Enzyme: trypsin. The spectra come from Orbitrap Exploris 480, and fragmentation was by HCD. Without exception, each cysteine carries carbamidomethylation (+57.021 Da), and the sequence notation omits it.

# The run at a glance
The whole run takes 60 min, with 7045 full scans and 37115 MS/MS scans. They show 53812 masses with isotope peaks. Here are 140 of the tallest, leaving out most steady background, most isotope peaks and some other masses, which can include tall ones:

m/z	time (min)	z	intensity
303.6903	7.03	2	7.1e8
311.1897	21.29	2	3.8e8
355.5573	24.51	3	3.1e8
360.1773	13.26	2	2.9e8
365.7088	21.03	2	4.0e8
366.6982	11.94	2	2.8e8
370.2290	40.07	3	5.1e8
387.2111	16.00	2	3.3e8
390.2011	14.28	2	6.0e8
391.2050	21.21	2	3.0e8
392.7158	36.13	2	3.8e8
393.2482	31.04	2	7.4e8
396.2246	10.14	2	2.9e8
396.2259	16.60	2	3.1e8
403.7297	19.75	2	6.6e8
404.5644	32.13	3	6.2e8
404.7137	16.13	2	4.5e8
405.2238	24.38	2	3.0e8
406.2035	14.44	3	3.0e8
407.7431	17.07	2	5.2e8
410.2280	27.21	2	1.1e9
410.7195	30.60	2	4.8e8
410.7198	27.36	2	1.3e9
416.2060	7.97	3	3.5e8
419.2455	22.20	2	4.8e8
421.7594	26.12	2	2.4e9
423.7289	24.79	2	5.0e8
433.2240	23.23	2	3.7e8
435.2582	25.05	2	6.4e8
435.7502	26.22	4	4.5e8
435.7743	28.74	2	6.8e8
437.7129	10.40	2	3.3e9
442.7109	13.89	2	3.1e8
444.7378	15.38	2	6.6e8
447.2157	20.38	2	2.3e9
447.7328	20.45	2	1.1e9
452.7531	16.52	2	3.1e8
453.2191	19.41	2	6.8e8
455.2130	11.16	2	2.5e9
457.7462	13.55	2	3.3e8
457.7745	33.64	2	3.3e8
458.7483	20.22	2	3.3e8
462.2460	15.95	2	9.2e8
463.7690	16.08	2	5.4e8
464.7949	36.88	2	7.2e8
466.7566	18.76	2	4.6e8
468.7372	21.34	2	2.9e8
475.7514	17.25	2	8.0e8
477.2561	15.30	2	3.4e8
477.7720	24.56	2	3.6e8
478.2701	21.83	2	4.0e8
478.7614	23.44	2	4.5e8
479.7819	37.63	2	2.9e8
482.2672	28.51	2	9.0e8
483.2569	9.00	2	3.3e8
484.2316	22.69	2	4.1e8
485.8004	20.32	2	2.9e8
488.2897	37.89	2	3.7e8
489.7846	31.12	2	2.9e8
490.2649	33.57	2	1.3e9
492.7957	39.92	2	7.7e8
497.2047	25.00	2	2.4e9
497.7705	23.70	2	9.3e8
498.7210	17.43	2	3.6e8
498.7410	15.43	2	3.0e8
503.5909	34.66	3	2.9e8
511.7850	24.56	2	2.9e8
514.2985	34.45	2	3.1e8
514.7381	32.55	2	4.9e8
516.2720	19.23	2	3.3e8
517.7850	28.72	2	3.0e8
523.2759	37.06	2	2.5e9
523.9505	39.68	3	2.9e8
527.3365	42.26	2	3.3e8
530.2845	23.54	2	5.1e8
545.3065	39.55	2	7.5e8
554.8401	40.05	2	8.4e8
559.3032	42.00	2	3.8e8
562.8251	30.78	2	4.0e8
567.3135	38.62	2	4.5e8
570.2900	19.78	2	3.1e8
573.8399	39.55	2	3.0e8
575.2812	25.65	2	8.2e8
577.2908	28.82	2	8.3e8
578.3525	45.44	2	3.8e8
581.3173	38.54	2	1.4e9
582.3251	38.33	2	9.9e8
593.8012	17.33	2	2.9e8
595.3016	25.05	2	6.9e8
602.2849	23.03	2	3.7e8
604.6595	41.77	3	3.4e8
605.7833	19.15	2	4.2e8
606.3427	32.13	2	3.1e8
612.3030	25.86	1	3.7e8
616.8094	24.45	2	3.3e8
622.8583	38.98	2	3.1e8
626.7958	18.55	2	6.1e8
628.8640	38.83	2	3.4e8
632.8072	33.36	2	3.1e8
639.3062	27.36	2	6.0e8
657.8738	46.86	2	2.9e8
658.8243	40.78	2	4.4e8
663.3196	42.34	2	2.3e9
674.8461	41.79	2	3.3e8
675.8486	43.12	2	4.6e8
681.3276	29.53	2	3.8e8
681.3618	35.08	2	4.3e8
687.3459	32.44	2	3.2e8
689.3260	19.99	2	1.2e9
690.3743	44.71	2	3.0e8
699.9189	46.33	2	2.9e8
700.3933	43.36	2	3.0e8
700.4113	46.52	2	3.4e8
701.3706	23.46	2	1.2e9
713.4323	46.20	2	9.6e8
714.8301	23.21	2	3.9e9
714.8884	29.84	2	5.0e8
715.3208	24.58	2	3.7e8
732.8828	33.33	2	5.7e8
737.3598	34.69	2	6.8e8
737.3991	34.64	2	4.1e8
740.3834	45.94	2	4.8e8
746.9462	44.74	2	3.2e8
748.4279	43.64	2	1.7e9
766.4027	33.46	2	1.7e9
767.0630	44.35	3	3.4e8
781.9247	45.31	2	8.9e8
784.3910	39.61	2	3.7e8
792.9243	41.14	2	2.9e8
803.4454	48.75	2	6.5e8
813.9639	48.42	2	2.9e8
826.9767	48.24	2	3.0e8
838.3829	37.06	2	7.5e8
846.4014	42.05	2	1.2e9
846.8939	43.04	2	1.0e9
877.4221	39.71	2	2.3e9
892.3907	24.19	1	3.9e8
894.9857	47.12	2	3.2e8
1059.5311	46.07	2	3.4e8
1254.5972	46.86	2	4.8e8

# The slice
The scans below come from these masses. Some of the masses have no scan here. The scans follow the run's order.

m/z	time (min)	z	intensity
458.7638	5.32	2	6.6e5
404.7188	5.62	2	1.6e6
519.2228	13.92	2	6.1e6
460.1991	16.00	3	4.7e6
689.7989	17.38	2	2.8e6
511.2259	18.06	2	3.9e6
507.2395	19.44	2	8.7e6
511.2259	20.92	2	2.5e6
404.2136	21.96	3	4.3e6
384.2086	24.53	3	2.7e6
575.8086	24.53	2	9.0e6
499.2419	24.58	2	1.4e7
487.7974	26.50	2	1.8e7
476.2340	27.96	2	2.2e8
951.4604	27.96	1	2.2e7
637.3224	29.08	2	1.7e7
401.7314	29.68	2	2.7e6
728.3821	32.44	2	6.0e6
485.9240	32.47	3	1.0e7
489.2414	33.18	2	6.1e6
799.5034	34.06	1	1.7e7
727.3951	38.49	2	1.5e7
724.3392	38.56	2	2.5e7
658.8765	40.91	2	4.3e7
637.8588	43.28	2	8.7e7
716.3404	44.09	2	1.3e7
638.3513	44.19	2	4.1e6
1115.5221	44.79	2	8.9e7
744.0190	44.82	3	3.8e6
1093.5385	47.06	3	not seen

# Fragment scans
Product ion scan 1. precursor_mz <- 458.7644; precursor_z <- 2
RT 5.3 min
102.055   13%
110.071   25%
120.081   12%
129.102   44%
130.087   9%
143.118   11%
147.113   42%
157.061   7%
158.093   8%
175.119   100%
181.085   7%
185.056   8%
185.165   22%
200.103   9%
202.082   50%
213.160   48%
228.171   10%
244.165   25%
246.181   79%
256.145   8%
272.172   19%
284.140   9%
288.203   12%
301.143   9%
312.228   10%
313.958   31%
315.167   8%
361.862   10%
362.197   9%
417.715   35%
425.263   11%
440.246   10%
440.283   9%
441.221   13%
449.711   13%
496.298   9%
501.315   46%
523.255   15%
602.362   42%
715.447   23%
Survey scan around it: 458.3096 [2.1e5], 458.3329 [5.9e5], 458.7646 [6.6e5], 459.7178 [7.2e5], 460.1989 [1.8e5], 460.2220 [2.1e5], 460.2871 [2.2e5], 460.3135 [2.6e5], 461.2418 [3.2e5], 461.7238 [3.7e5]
Match: SNITPTRK [very high, 98%]
Assigned peaks:
mz,ion
129.102,y1-H2O
130.087,y1-NH3
147.113,y1
185.056,b2-NH3
202.082,b2
315.167,b3
501.315,y4
602.362,y5
715.447,y6

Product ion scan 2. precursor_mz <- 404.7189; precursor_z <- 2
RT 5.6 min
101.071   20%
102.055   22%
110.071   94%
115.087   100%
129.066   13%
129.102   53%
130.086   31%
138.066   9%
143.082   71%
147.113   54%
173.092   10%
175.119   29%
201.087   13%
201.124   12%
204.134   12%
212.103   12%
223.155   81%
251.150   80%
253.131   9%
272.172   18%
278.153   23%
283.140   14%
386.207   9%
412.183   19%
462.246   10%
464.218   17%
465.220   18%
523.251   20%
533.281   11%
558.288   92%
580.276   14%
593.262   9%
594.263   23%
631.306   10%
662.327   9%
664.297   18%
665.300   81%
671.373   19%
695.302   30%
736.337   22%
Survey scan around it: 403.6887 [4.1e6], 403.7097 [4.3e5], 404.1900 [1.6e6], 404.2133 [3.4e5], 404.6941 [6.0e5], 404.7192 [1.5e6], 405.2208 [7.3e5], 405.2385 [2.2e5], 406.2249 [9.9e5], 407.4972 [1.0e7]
Match: HLPNAEK [very high, 99%]
Assigned peaks:
mz,ion
102.055,imm E
110.071,imm H
129.102,y1-H2O
130.086,y1-NH3
147.113,y1
223.155,a2
251.150,b2
283.140,int PNA
412.183,int PNAE
462.246,b4
533.281,b5
558.288,y5
662.327,b6
671.373,y6

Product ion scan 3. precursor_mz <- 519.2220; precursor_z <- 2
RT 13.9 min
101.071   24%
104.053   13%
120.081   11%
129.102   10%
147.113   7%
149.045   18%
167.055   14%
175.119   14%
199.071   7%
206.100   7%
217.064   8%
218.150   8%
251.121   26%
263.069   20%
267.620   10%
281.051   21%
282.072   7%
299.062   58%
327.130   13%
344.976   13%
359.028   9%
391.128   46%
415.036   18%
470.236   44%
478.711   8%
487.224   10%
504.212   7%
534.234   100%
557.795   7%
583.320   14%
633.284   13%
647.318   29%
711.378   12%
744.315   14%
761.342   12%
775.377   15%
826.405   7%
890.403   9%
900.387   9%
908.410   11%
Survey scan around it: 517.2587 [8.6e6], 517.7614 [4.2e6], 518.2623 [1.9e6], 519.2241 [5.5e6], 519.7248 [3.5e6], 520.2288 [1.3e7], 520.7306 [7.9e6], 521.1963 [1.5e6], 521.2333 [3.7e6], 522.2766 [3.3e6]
Match: M(+15.99)DQLPM(+15.99)DR [very high, 99%]
Assigned peaks:
mz,ion
101.071,imm Q
104.053,imm M
175.119,y1
199.071,b2-CH4SO
263.069,b2
267.620,y4++
327.130,b3-CH4SO
391.128,b3
470.236,y4-CH4SO
487.224,parent-CH4SO++
504.212,b4
534.234,y4
583.320,y5-CH4SO
647.318,y5
711.378,y6-CH4SO
775.377,y6
826.405,y7-CH4SO
890.403,y7

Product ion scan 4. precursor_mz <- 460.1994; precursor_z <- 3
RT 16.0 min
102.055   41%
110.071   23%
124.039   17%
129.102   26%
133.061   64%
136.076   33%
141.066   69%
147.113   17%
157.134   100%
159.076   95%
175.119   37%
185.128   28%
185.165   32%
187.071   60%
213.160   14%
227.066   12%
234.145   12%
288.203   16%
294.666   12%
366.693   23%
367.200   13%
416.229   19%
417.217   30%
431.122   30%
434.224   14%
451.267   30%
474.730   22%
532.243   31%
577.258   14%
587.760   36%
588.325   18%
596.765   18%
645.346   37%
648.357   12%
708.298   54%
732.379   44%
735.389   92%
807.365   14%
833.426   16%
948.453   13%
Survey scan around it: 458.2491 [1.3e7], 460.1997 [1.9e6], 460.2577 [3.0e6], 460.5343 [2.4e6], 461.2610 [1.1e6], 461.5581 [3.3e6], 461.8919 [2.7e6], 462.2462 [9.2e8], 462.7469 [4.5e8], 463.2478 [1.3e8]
Match: GEEDDTSGHYLR [very high, 99%]
Assigned peaks:
mz,ion
102.055,imm E
110.071,imm H
136.076,imm Y
159.076,a2
175.119,y1
187.071,b2
288.203,y2
294.666,y4++
366.693,y6++
417.217,y7++
451.267,y3
474.730,y8++
532.243,y9++
587.760,y10-H2O++
588.325,y4
596.765,y10++
645.346,y5
732.379,y6
833.426,y7
948.453,y8

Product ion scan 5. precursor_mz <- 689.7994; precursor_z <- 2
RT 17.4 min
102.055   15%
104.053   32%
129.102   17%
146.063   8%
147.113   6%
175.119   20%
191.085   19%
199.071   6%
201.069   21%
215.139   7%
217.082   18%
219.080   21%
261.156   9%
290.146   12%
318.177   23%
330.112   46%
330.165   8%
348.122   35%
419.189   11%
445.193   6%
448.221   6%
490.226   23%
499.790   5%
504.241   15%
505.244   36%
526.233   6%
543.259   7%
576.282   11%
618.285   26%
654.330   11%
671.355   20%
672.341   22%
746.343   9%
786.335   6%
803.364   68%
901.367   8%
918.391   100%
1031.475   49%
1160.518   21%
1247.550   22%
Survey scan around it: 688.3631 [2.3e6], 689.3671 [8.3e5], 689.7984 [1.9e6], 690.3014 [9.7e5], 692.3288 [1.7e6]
Match: ESELDGQQAEDR picked at isotope +2 [very high, 99%]
Assigned peaks:
mz,ion
102.055,a1
175.119,y1
199.071,b2-H2O
217.082,b2
290.146,y2
330.165,int SEL
419.189,y3
445.193,int SELD
490.226,y4
618.285,y5
746.343,y6
786.335,y7-NH3
803.364,y7
901.367,y8-NH3
918.391,y8
1031.475,y9
1160.518,y10
1247.550,y11

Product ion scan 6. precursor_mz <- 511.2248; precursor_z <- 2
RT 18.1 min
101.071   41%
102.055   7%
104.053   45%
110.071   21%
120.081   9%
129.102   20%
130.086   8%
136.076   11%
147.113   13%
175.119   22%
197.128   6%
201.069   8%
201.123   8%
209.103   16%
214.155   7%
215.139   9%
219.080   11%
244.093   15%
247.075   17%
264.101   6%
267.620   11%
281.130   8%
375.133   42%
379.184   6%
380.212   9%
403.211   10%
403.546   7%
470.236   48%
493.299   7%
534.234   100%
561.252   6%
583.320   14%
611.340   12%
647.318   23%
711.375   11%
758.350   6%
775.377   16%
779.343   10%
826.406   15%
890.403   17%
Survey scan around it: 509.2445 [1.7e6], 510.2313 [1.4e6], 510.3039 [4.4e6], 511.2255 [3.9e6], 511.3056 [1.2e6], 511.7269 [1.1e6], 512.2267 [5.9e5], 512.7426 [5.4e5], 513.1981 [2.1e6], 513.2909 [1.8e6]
Compared with scan 3, the neutral mass is about 15.99 Da lighter. The peaks in common include scan 3's y1, y4, y4++, y5, y6 and y7. Moved by the same mass: that scan's b2 to 247.075, b3 to 375.133.
Match: MDQLPM(+15.99)DR [very high, 99%]
Assigned peaks:
mz,ion
101.071,imm Q
104.053,imm M
175.119,y1
219.080,a2
244.093,int DQ
247.075,b2
267.620,y4++
375.133,b3
379.184,y6-H2O++
470.236,y4-CH4SO
534.234,y4
583.320,y5-CH4SO
647.318,y5
711.375,y6-CH4SO
758.350,y6-NH3
775.377,y6
826.406,y7-CH4SO
890.403,y7

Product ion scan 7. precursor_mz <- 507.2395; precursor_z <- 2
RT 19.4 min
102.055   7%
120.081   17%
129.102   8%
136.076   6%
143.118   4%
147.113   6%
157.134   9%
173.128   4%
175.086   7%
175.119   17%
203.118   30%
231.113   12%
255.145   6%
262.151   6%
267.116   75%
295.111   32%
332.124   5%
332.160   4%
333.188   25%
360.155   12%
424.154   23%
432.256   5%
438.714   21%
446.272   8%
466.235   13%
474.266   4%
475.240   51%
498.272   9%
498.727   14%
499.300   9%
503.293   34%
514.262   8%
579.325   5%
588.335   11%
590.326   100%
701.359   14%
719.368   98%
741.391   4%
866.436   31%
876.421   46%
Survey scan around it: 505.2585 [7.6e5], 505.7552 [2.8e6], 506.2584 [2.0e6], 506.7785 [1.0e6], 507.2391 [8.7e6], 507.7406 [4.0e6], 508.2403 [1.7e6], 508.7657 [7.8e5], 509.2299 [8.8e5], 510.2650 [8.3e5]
Match: M(+15.99)FESGIASR [very high, 99%]
Assigned peaks:
mz,ion
102.055,imm E
120.081,imm F
175.119,y1
231.113,b2-CH4SO
262.151,y2
267.116,a2
295.111,b2
333.188,y3
360.155,b3-CH4SO
424.154,b3
446.272,y4
475.240,parent-CH4SO++
498.727,parent-NH3++
503.293,y5
590.326,y6
701.359,y7-H2O
719.368,y7
866.436,y8

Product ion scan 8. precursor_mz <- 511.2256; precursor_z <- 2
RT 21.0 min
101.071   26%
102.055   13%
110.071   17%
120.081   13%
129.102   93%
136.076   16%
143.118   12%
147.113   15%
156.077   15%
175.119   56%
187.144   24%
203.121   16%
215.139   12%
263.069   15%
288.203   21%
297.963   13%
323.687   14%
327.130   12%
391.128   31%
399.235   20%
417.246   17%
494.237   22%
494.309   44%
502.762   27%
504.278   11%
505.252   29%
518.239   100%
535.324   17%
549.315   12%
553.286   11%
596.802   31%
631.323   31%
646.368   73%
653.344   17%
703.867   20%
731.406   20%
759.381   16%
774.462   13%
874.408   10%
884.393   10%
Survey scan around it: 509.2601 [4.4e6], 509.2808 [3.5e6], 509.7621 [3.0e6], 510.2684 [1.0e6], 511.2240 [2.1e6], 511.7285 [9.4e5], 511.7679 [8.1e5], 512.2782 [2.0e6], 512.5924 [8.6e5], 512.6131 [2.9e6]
Relative to scan 3, the neutral mass is about 15.99 Da lighter. The peaks in common include scan 3's b2, b3 and y1. Moved by the same mass: scan 3's y4 to 518.239, y5 to 631.323, y6 to 759.381, y7 to 874.408.
Match: M(+15.99)DQLPMDR [very high, 99%]
Assigned peaks:
mz,ion
101.071,imm Q
175.119,y1
263.069,b2
327.130,b3-CH4SO
391.128,b3
518.239,y4
631.323,y5
759.381,y6
874.408,y7

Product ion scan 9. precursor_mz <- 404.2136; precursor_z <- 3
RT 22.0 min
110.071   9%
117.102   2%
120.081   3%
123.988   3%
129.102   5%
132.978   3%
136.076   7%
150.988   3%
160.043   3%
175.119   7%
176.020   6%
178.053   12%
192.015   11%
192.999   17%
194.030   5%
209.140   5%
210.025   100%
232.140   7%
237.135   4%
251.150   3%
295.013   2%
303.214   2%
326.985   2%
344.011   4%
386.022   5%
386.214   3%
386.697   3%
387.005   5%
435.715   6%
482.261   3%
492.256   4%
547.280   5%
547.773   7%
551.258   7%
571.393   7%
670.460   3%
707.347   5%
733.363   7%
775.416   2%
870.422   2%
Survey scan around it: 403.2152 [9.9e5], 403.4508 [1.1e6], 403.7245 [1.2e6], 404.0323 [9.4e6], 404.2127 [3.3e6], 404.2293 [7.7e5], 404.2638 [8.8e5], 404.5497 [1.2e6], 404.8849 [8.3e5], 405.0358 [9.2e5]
Match: VQLHWDEKR [very high, 99%]
Assigned peaks:
mz,ion
110.071,imm H
175.119,y1
303.214,y2
435.715,y6++
492.256,y7++
547.280,y4
547.773,y8-NH3++
733.363,y5
870.422,y6

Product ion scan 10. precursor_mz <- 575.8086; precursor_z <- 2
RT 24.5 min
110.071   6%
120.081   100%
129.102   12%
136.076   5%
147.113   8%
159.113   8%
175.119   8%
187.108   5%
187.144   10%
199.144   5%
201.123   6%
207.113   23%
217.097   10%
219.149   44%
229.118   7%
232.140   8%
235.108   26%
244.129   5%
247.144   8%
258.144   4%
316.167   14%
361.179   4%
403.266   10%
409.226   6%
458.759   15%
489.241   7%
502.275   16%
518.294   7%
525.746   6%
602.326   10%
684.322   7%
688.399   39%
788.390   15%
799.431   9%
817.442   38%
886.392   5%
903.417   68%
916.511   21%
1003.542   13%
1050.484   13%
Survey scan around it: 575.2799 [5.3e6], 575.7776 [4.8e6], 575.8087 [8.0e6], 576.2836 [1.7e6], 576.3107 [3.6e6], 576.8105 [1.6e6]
Match: FSVEGIDKQK [very high, 99%]
Assigned peaks:
mz,ion
120.081,imm F
129.102,y1-H2O
147.113,y1
159.113,int SV-CO
187.108,int SV
201.123,int VE-CO
207.113,a2
217.097,b2-H2O
229.118,int VE
235.108,b2
244.129,int DK
258.144,y2-NH3
316.167,b3-H2O
403.266,y3
409.226,y7++
458.759,y8++
502.275,y9++
518.294,y4
688.399,y6
799.431,y7-H2O
817.442,y7
916.511,y8
1003.542,y9

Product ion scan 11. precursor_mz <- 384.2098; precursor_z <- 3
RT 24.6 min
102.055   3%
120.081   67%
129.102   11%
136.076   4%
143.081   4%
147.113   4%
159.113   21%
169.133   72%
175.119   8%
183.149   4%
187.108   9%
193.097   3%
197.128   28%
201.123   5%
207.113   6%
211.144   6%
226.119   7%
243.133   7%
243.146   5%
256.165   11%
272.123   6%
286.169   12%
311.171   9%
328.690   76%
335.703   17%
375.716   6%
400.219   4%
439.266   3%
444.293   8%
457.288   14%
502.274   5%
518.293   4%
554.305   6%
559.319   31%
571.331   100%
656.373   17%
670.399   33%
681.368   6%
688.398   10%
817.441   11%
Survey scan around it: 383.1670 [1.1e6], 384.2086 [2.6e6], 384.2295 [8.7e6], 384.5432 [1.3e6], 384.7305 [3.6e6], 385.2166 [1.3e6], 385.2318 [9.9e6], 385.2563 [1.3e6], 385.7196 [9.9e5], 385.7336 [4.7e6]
Same neutral mass as scan 10, at another charge and at about the same time. Shared peaks include that scan's y1, y4, y6, y7 and y9++.
Match: FSVEGIDKQK [very high, 99%]
Assigned peaks:
mz,ion
102.055,imm E
120.081,imm F
129.102,y1-H2O
147.113,y1
207.113,a2
400.219,y7-H2O++
502.274,y9++
518.293,y4
688.398,y6
817.441,y7

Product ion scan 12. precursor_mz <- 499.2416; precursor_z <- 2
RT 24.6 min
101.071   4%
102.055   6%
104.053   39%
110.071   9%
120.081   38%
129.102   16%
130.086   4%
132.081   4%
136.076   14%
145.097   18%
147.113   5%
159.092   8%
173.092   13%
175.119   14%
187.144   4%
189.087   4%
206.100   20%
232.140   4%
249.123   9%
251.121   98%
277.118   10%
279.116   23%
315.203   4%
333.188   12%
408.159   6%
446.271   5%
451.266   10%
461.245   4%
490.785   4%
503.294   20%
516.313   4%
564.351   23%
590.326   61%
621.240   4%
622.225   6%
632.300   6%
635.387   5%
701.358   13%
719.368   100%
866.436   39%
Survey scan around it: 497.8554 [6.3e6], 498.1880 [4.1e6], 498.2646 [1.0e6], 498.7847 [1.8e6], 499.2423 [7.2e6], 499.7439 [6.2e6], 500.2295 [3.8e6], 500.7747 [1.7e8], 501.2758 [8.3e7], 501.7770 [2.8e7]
Against scan 7, the neutral mass is about 16.00 Da lighter. Shared peaks include scan 7's y1, y3, y4, y5, y6, y7 and y8. Shifted by that mass: that scan's b2 to 279.116, b3 to 408.159.
Match: MFESGIASR [very high, 99%]
Assigned peaks:
mz,ion
102.055,imm E
104.053,imm M
120.081,imm F
175.119,y1
249.123,int FE-CO
251.121,a2
277.118,int FE
279.116,b2
333.188,y3
408.159,b3
446.271,y4
503.294,y5
590.326,y6
701.358,y7-H2O
719.368,y7
866.436,y8

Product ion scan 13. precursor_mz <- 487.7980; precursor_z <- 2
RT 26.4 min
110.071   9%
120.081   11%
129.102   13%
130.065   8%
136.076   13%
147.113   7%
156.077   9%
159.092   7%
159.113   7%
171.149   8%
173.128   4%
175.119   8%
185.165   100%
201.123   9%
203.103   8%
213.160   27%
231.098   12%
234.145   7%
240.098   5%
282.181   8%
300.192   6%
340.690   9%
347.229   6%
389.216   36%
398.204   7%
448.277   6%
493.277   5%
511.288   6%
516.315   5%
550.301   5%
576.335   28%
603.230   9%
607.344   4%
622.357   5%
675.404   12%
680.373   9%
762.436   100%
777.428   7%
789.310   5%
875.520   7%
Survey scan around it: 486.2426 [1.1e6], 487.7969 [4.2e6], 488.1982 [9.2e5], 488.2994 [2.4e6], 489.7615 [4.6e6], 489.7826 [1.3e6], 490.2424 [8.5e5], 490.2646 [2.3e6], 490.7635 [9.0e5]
Match: VISVGATISK [very high, 99%]
Assigned peaks:
mz,ion
129.102,y1-H2O
147.113,y1
173.128,int IS-CO
185.165,a2
201.123,int IS
213.160,b2
234.145,y2
282.181,b3-H2O
300.192,b3
347.229,y3
448.277,y4
576.335,y6
675.404,y7
762.436,y8
875.520,y9

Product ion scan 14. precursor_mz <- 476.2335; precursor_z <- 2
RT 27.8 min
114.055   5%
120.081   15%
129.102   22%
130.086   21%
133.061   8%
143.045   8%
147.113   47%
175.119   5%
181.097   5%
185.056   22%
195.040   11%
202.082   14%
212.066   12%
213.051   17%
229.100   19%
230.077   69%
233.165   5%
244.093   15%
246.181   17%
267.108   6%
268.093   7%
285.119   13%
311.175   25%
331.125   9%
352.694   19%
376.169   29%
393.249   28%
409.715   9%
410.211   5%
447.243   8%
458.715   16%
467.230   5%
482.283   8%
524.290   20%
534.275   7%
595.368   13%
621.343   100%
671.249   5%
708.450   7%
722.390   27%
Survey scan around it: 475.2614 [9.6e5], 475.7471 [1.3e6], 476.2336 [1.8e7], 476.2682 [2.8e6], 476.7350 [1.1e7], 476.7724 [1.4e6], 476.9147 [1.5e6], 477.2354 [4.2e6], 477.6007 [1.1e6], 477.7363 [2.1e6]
Match: DNTPMFVK [very high, 99%]
Assigned peaks:
mz,ion
120.081,imm F
129.102,y1-H2O
130.086,y1-NH3
147.113,y1
202.082,a2
212.066,b2-H2O
213.051,b2-NH3
229.100,int PM
230.077,b2
246.181,y2
311.175,y5++
331.125,b3
352.694,y6-H2O++
376.169,int PMF
393.249,y3
409.715,y7-H2O++
410.211,y7-NH3++
467.230,parent-H2O++
524.290,y4
621.343,y5
722.390,y6

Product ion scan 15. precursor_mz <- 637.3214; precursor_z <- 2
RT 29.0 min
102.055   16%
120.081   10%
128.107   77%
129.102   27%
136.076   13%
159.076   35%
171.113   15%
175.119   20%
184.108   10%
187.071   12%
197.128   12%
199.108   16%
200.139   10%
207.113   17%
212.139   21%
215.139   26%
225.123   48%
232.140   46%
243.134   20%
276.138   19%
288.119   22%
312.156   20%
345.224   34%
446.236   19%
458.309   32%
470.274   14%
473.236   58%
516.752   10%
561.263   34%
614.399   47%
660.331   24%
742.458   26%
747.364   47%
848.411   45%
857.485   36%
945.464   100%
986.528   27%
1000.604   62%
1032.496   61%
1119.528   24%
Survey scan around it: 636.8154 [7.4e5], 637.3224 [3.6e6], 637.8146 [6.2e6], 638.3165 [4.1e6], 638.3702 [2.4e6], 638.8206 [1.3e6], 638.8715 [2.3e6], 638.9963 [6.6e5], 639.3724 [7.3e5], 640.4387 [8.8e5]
Match: TGEEDQGVIGLR [very high, 99%]
Assigned peaks:
mz,ion
102.055,imm E
159.076,b2
175.119,y1
288.119,b3
345.224,y3
458.309,y4
614.399,y6
742.458,y7
857.485,y8
986.528,y9

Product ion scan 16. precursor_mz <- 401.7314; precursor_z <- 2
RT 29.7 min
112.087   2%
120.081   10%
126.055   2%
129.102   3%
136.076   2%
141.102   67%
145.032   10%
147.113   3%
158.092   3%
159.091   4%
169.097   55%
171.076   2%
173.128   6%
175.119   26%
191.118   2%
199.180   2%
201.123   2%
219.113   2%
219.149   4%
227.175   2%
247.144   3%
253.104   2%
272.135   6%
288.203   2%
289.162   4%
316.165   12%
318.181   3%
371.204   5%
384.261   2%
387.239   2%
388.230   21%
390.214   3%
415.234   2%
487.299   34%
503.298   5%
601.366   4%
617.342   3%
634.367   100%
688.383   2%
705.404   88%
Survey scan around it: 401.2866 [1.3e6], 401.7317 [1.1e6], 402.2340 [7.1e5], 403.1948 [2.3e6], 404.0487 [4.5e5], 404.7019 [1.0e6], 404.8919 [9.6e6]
Match: PAFVVNR [very high, 99%]
Assigned peaks:
mz,ion
112.087,imm R-NH3
120.081,imm F
141.102,a2
158.092,y1-NH3
169.097,b2
175.119,y1
191.118,int AF-CO
219.113,int AF
219.149,int FV-CO
247.144,int FV
272.135,y2-NH3
289.162,y2
316.165,b3
318.181,int AFV
371.204,y3-NH3
387.239,a4
388.230,y3
415.234,b4
487.299,y4
617.342,y5-NH3
634.367,y5
688.383,y6-NH3
705.404,y6

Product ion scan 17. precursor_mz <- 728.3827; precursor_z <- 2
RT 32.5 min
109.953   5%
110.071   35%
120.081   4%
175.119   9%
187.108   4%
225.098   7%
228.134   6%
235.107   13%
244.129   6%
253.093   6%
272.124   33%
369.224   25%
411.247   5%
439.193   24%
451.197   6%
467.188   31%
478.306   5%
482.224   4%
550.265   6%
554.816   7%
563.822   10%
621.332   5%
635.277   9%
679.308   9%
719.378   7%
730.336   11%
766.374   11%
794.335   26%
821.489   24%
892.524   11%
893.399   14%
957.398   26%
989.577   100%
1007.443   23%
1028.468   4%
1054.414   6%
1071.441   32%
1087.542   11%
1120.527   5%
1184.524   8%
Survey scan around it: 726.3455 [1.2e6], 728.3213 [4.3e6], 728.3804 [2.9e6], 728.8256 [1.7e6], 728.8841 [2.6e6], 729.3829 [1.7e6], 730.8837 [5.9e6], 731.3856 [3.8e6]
Match: DVDHPAPIIEPPR [very high, 99%]
Assigned peaks:
mz,ion
110.071,imm H
175.119,y1
187.108,a2
225.098,int DH-CO
253.093,int DH
369.224,y3
411.247,y7++
439.193,a4
467.188,b4
554.816,y10-H2O++
563.822,y10++
621.332,y11++
635.277,b6
719.378,parent-H2O++
821.489,y7
892.524,y8
989.577,y9
1087.542,b10

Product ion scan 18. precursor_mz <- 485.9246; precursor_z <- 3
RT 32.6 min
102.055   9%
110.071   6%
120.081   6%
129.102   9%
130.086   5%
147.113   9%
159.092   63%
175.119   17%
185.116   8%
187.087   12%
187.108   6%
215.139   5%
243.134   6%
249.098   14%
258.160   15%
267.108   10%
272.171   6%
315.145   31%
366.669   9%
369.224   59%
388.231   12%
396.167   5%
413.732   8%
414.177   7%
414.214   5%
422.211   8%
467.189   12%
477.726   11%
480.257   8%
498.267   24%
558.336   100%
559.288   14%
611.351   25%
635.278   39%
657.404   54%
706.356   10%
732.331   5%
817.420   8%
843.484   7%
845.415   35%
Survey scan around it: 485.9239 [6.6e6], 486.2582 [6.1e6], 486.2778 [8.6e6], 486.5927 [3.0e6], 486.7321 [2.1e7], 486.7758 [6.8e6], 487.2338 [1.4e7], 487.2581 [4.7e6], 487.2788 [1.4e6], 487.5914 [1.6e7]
The same neutral mass as scan 17, at another charge and at about the same time. Shared peaks include scan 17's b4, b6, y1 and y3.
Match: DVDHPAPIIEPPR [very high, 99%]
Assigned peaks:
mz,ion
102.055,imm E
110.071,imm H
175.119,y1
185.116,y3++
187.108,a2
272.171,y2
366.669,b7++
369.224,y3
467.189,b4
480.257,y4-H2O
498.267,y4
611.351,y5
635.278,b6
732.331,b7
817.420,a8
845.415,b8

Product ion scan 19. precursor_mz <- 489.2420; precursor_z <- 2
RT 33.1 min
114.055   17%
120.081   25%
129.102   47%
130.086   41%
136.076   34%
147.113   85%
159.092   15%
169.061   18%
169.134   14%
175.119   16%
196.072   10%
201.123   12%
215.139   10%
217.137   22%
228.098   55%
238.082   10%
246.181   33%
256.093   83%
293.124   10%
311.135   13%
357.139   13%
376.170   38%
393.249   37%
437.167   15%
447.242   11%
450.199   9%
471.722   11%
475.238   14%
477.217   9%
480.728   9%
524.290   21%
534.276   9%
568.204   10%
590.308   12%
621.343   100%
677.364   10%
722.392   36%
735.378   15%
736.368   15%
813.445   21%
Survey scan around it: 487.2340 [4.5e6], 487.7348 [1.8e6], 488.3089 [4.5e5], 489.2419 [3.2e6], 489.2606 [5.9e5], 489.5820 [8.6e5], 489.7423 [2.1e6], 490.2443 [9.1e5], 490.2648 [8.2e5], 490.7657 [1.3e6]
Relative to scan 14, this peptide measures about 26.02 Da heavier. Recurring here: scan 14's y1, y2, y3, y4, y5 and y6. Shifted by that mass: scan 14's b2 to 256.093, b3 to 357.139.
Match: (+26.02)-DNTPMFVK [high, 85%]
Assigned peaks:
mz,ion
114.055,a1
120.081,imm F
129.102,y1-H2O
130.086,y1-NH3
147.113,y1
228.098,a2
238.082,b2-H2O
246.181,y2
256.093,b2
357.139,b3
376.170,int PMF
393.249,y3
437.167,b4-NH3
475.238,int PMFV
477.217,int TPMF
480.728,parent-NH3++
524.290,y4
568.204,b5-NH3
621.343,y5
722.392,y6

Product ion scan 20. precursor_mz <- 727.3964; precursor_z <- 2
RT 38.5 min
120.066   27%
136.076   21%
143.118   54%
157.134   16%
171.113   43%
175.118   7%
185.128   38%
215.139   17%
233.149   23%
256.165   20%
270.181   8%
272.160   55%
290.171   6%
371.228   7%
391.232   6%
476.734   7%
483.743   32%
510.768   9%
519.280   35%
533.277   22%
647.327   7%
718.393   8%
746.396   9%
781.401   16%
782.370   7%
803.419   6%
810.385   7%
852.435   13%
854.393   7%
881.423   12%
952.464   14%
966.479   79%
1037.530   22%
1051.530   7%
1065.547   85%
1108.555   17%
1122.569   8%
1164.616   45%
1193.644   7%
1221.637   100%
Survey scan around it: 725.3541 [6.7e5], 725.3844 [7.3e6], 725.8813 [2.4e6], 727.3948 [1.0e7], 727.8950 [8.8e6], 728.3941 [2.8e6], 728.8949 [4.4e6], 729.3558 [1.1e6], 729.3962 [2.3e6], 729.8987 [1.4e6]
Match: IAAYGPHAANVVGLT [very high, 99%]
Assigned peaks:
mz,ion
120.066,y1
136.076,imm Y
143.118,int GL-CO
157.134,a2
171.113,int GL
185.128,b2
215.139,y2-H2O
233.149,y2
256.165,b3
270.181,int VGL
272.160,y3-H2O
290.171,y3
371.228,y4-H2O
483.743,b10++
533.277,b11++
718.393,parent-H2O++
781.401,b8
852.435,b9
966.479,b10
1065.547,b11
1164.616,b12
1193.644,a13
1221.637,b13

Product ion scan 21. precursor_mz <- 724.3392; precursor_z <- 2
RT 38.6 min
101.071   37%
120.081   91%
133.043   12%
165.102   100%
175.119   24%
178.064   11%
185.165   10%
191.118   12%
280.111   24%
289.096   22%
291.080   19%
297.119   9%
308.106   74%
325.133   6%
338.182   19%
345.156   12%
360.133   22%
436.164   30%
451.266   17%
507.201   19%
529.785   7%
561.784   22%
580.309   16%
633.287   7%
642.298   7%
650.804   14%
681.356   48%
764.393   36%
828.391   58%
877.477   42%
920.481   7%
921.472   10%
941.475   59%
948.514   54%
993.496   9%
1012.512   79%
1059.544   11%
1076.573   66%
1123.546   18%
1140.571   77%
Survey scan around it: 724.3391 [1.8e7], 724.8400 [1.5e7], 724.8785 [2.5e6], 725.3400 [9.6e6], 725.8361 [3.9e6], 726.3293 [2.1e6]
Match: FCQALM(+15.99)TELYR [very high, 99%]
Assigned peaks:
mz,ion
101.071,imm Q
120.081,imm F
133.043,imm C(cam)
175.119,y1
280.111,a2
289.096,int CQ
308.106,b2
338.182,y2
360.133,int CQA
436.164,b3
451.266,y3
507.201,b4
561.784,y9-H2O++
580.309,y4
650.804,y10++
681.356,y5
764.393,y6-CH4SO
828.391,y6
877.477,y7-CH4SO
941.475,y7
948.514,y8-CH4SO
1012.512,y8
1076.573,y9-CH4SO
1123.546,y9-NH3
1140.571,y9

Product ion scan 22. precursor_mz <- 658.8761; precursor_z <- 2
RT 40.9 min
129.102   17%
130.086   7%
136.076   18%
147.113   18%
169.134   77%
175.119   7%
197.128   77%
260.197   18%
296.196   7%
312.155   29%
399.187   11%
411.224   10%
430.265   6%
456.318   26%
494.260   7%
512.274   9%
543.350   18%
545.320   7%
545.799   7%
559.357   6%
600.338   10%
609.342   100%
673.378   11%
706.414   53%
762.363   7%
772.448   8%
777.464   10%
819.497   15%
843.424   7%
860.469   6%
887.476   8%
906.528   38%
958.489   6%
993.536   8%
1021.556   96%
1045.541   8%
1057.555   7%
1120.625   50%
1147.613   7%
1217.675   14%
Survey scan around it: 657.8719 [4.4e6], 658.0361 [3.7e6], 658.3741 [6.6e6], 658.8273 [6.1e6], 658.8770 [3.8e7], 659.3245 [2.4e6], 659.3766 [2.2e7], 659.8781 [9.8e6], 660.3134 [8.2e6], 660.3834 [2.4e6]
Match: VPVDSIYSPVLK [very high, 99%]
Assigned peaks:
mz,ion
129.102,y1-H2O
130.086,y1-NH3
136.076,imm Y
147.113,y1
169.134,a2
197.128,b2
260.197,y2
296.196,b3
312.155,int PVD
399.187,int PVDS
411.224,b4
456.318,y4
512.274,int PVDSI
543.350,y5
600.338,y11-H2O++
609.342,y11++
706.414,y6
819.497,y7
843.424,b8-H2O
906.528,y8
958.489,b9
1021.556,y9
1057.555,b10
1120.625,y10
1217.675,y11

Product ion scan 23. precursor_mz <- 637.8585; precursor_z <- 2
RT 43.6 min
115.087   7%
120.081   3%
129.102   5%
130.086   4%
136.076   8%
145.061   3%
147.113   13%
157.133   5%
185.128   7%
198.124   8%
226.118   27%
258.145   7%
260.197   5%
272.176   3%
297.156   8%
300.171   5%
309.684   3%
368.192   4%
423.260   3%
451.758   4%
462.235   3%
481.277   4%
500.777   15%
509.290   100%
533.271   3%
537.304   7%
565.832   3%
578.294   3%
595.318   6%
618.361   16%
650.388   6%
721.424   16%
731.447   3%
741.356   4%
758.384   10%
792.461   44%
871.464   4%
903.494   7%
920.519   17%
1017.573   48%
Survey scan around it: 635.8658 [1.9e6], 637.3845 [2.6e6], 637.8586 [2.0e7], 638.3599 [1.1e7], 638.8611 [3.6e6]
Match: SGLPQAALNYIK [very high, 99%]
Assigned peaks:
mz,ion
129.102,y1-H2O
130.086,y1-NH3
136.076,imm Y
145.061,b2
147.113,y1
157.133,int AL-CO
185.128,int AL
198.124,int PQ-CO
226.118,int PQ
258.145,b3
260.197,y2
297.156,int PQA
368.192,int PQAA
423.260,y3
462.235,int ALNY
481.277,int PQAAL
500.777,y9-NH3++
509.290,y9++
537.304,y4
565.832,y10++
595.318,int PQAALN
650.388,y5
721.424,y6
792.461,y7
903.494,y8-NH3
920.519,y8
1017.573,y9

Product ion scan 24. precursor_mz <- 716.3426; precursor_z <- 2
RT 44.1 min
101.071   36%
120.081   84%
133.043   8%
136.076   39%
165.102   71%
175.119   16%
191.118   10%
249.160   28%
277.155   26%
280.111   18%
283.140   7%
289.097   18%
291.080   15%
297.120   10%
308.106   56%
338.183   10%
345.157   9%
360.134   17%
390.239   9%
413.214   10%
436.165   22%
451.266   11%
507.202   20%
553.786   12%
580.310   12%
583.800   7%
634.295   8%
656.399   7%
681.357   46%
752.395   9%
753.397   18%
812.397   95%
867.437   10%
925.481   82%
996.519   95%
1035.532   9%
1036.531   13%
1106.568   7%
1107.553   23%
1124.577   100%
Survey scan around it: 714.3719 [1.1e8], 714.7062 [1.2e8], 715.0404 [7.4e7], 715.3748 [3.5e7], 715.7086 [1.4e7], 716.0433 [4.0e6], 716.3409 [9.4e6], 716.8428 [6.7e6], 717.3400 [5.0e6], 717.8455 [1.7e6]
Relative to scan 21, this peptide measures about 15.99 Da lighter. The peaks in common include scan 21's b2, b3, b4, y1, y2, y3, y4 and y5. Shifted by that mass: that scan's y6 to 812.397, y7 to 925.481, y8 to 996.519, y9 to 1124.577.
Match: FCQALMTELYR [very high, 99%]
Assigned peaks:
mz,ion
101.071,imm Q
120.081,imm F
133.043,imm C(cam)
136.076,imm Y
175.119,y1
249.160,int LY-CO
277.155,int LY
280.111,a2
289.097,int CQ
308.106,b2
338.183,y2
360.134,int CQA
436.165,b3
451.266,y3
507.202,b4
553.786,y9-H2O++
580.310,y4
634.295,y10-NH3++
681.357,y5
812.397,y6
925.481,y7
996.519,y8
1106.568,y9-H2O
1107.553,y9-NH3
1124.577,y9

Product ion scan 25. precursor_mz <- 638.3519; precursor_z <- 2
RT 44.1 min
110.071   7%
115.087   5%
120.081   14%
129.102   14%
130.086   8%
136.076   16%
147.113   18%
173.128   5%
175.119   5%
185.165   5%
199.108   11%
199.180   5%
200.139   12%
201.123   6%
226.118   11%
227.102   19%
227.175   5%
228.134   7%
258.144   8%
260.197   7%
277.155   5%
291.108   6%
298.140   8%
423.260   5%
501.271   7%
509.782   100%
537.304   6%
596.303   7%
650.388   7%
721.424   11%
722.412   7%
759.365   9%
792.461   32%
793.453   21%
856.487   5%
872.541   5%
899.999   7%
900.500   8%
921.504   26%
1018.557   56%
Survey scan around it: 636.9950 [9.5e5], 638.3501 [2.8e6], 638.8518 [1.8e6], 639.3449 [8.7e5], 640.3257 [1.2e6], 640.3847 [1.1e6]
Compared with scan 23, the neutral mass is about 0.99 Da heavier. Recurring here: that scan's b3, y1, y2, y3, y4, y5, y6 and y7. Shifted by that mass, divided by the ion's charge: that scan's y8 to 921.504, y9 to 1018.557, y9++ to 509.782.
Match: SGLPQ(+0.98)AALNYIK [very high, 98%]
Assigned peaks:
mz,ion
129.102,y1-H2O
130.086,y1-NH3
136.076,imm Y
147.113,y1
199.108,int PQ(+0.98)-CO
200.139,int LN-CO
227.102,int PQ(+0.98)
228.134,int LN
258.144,b3
260.197,y2
277.155,int YI
298.140,int PQ(+0.98)A
423.260,y3
501.271,y9-NH3++
509.782,y9++
537.304,y4
596.303,int PQ(+0.98)AALN
650.388,y5
721.424,y6
792.461,y7
921.504,y8
1018.557,y9

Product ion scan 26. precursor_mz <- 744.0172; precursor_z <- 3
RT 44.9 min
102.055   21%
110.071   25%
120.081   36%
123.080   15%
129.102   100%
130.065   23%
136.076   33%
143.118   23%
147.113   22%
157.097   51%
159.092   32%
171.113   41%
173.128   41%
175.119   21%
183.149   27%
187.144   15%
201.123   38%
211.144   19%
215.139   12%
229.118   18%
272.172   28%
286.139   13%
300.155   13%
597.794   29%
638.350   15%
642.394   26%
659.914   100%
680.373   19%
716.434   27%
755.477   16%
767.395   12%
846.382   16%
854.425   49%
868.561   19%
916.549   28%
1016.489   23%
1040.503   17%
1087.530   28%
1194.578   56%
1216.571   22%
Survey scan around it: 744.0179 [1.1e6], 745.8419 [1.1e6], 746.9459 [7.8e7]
Match: GVEPIYETM(+15.99)PGWSESTFGVK [high, 90%]
Assigned peaks:
mz,ion
102.055,imm E
120.081,imm F
129.102,a2
136.076,imm Y
147.113,y1
157.097,b2
159.092,imm W
286.139,b3
597.794,y11++
638.350,y6
767.395,y7
854.425,y8
1040.503,y9
1194.578,y11

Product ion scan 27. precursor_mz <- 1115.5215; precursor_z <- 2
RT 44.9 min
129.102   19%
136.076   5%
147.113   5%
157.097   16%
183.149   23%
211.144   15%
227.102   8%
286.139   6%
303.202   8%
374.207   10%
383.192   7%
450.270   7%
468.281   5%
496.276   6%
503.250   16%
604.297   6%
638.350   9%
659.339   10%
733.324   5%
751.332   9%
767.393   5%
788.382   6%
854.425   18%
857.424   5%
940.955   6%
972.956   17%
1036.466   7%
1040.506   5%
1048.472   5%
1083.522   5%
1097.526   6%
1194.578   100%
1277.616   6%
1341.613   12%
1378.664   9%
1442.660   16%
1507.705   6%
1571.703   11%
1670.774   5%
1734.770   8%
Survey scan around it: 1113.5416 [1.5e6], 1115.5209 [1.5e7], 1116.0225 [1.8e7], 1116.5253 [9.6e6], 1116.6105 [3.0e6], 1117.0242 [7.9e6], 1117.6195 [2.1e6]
Same neutral mass as scan 26, in a different charge state and at about the same time. Shared peaks include that scan's b2, b3, y1, y6, y7, y8, y9 and y11.
Match: GVEPIYETM(+15.99)PGWSESTFGVK [very high, 99%]
Assigned peaks:
mz,ion
129.102,a2
136.076,imm Y
147.113,y1
157.097,b2
183.149,int PI-CO
211.144,int PI
227.102,int EP
286.139,b3
303.202,y3
374.207,int PIY
383.192,b4
450.270,y4
468.281,a5
496.276,b5
503.250,int EPIY
604.297,int PIYET
638.350,y6
659.339,b6
751.332,int PIYETM(+15.99)
767.393,y7
788.382,b7
854.425,y8
940.955,y17-CH4SO++
972.956,y17++
1036.466,b9
1040.506,y9
1083.522,parent-CH4SO++
1097.526,y10
1194.578,y11
1277.616,y12-CH4SO
1341.613,y12
1378.664,y13-CH4SO
1442.660,y13
1507.705,y14-CH4SO
1571.703,y14
1670.774,y15-CH4SO
1734.770,y15

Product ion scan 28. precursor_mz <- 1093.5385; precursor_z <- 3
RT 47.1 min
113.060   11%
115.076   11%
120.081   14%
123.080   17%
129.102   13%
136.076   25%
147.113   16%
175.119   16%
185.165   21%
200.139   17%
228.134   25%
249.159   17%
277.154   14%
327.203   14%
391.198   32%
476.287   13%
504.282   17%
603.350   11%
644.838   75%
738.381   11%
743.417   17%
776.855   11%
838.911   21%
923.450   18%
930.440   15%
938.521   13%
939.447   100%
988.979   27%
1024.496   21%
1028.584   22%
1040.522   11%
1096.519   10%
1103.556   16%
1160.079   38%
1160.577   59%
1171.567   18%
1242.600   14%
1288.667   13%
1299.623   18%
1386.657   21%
Match: EAEGSHIMLGAQNVDLNLSGAFTGETSAAM(+15.99)LK [high, 90%]
Assigned peaks:
mz,ion
120.081,imm F
129.102,y1-H2O
147.113,y1
776.855,b15++
923.450,y9
1024.496,y10
1171.567,y11
1242.600,y12
1299.623,y13
1386.657,y14

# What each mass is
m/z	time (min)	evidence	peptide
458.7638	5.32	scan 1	SNITPTRK
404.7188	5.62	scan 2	HLPNAEK
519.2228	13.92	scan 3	M(+15.99)DQLPM(+15.99)DR
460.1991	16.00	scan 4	GEEDDTSGHYLR
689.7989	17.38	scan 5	ESELDGQQAEDR picked at isotope +2
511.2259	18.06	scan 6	MDQLPM(+15.99)DR
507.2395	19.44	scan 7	M(+15.99)FESGIASR
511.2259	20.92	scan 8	M(+15.99)DQLPMDR
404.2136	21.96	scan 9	VQLHWDEKR
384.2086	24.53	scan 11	FSVEGIDKQK
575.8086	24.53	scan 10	FSVEGIDKQK
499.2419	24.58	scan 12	MFESGIASR
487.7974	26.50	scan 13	VISVGATISK
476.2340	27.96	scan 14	DNTPMFVK
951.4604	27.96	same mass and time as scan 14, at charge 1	DNTPMFVK
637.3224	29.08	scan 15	TGEEDQGVIGLR
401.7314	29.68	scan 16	PAFVVNR
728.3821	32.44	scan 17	DVDHPAPIIEPPR
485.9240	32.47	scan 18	DVDHPAPIIEPPR
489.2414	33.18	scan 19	(+26.02)-DNTPMFVK
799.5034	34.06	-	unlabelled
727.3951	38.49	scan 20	IAAYGPHAANVVGLT
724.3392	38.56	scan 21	FCQALM(+15.99)TELYR
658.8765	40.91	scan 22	VPVDSIYSPVLK
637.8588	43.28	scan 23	SGLPQAALNYIK
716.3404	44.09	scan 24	FCQALMTELYR
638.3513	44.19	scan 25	SGLPQ(+0.98)AALNYIK
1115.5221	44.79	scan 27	GVEPIYETM(+15.99)PGWSESTFGVK
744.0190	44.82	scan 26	GVEPIYETM(+15.99)PGWSESTFGVK
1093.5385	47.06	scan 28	EAEGSHIMLGAQNVDLNLSGAFTGETSAAM(+15.99)LK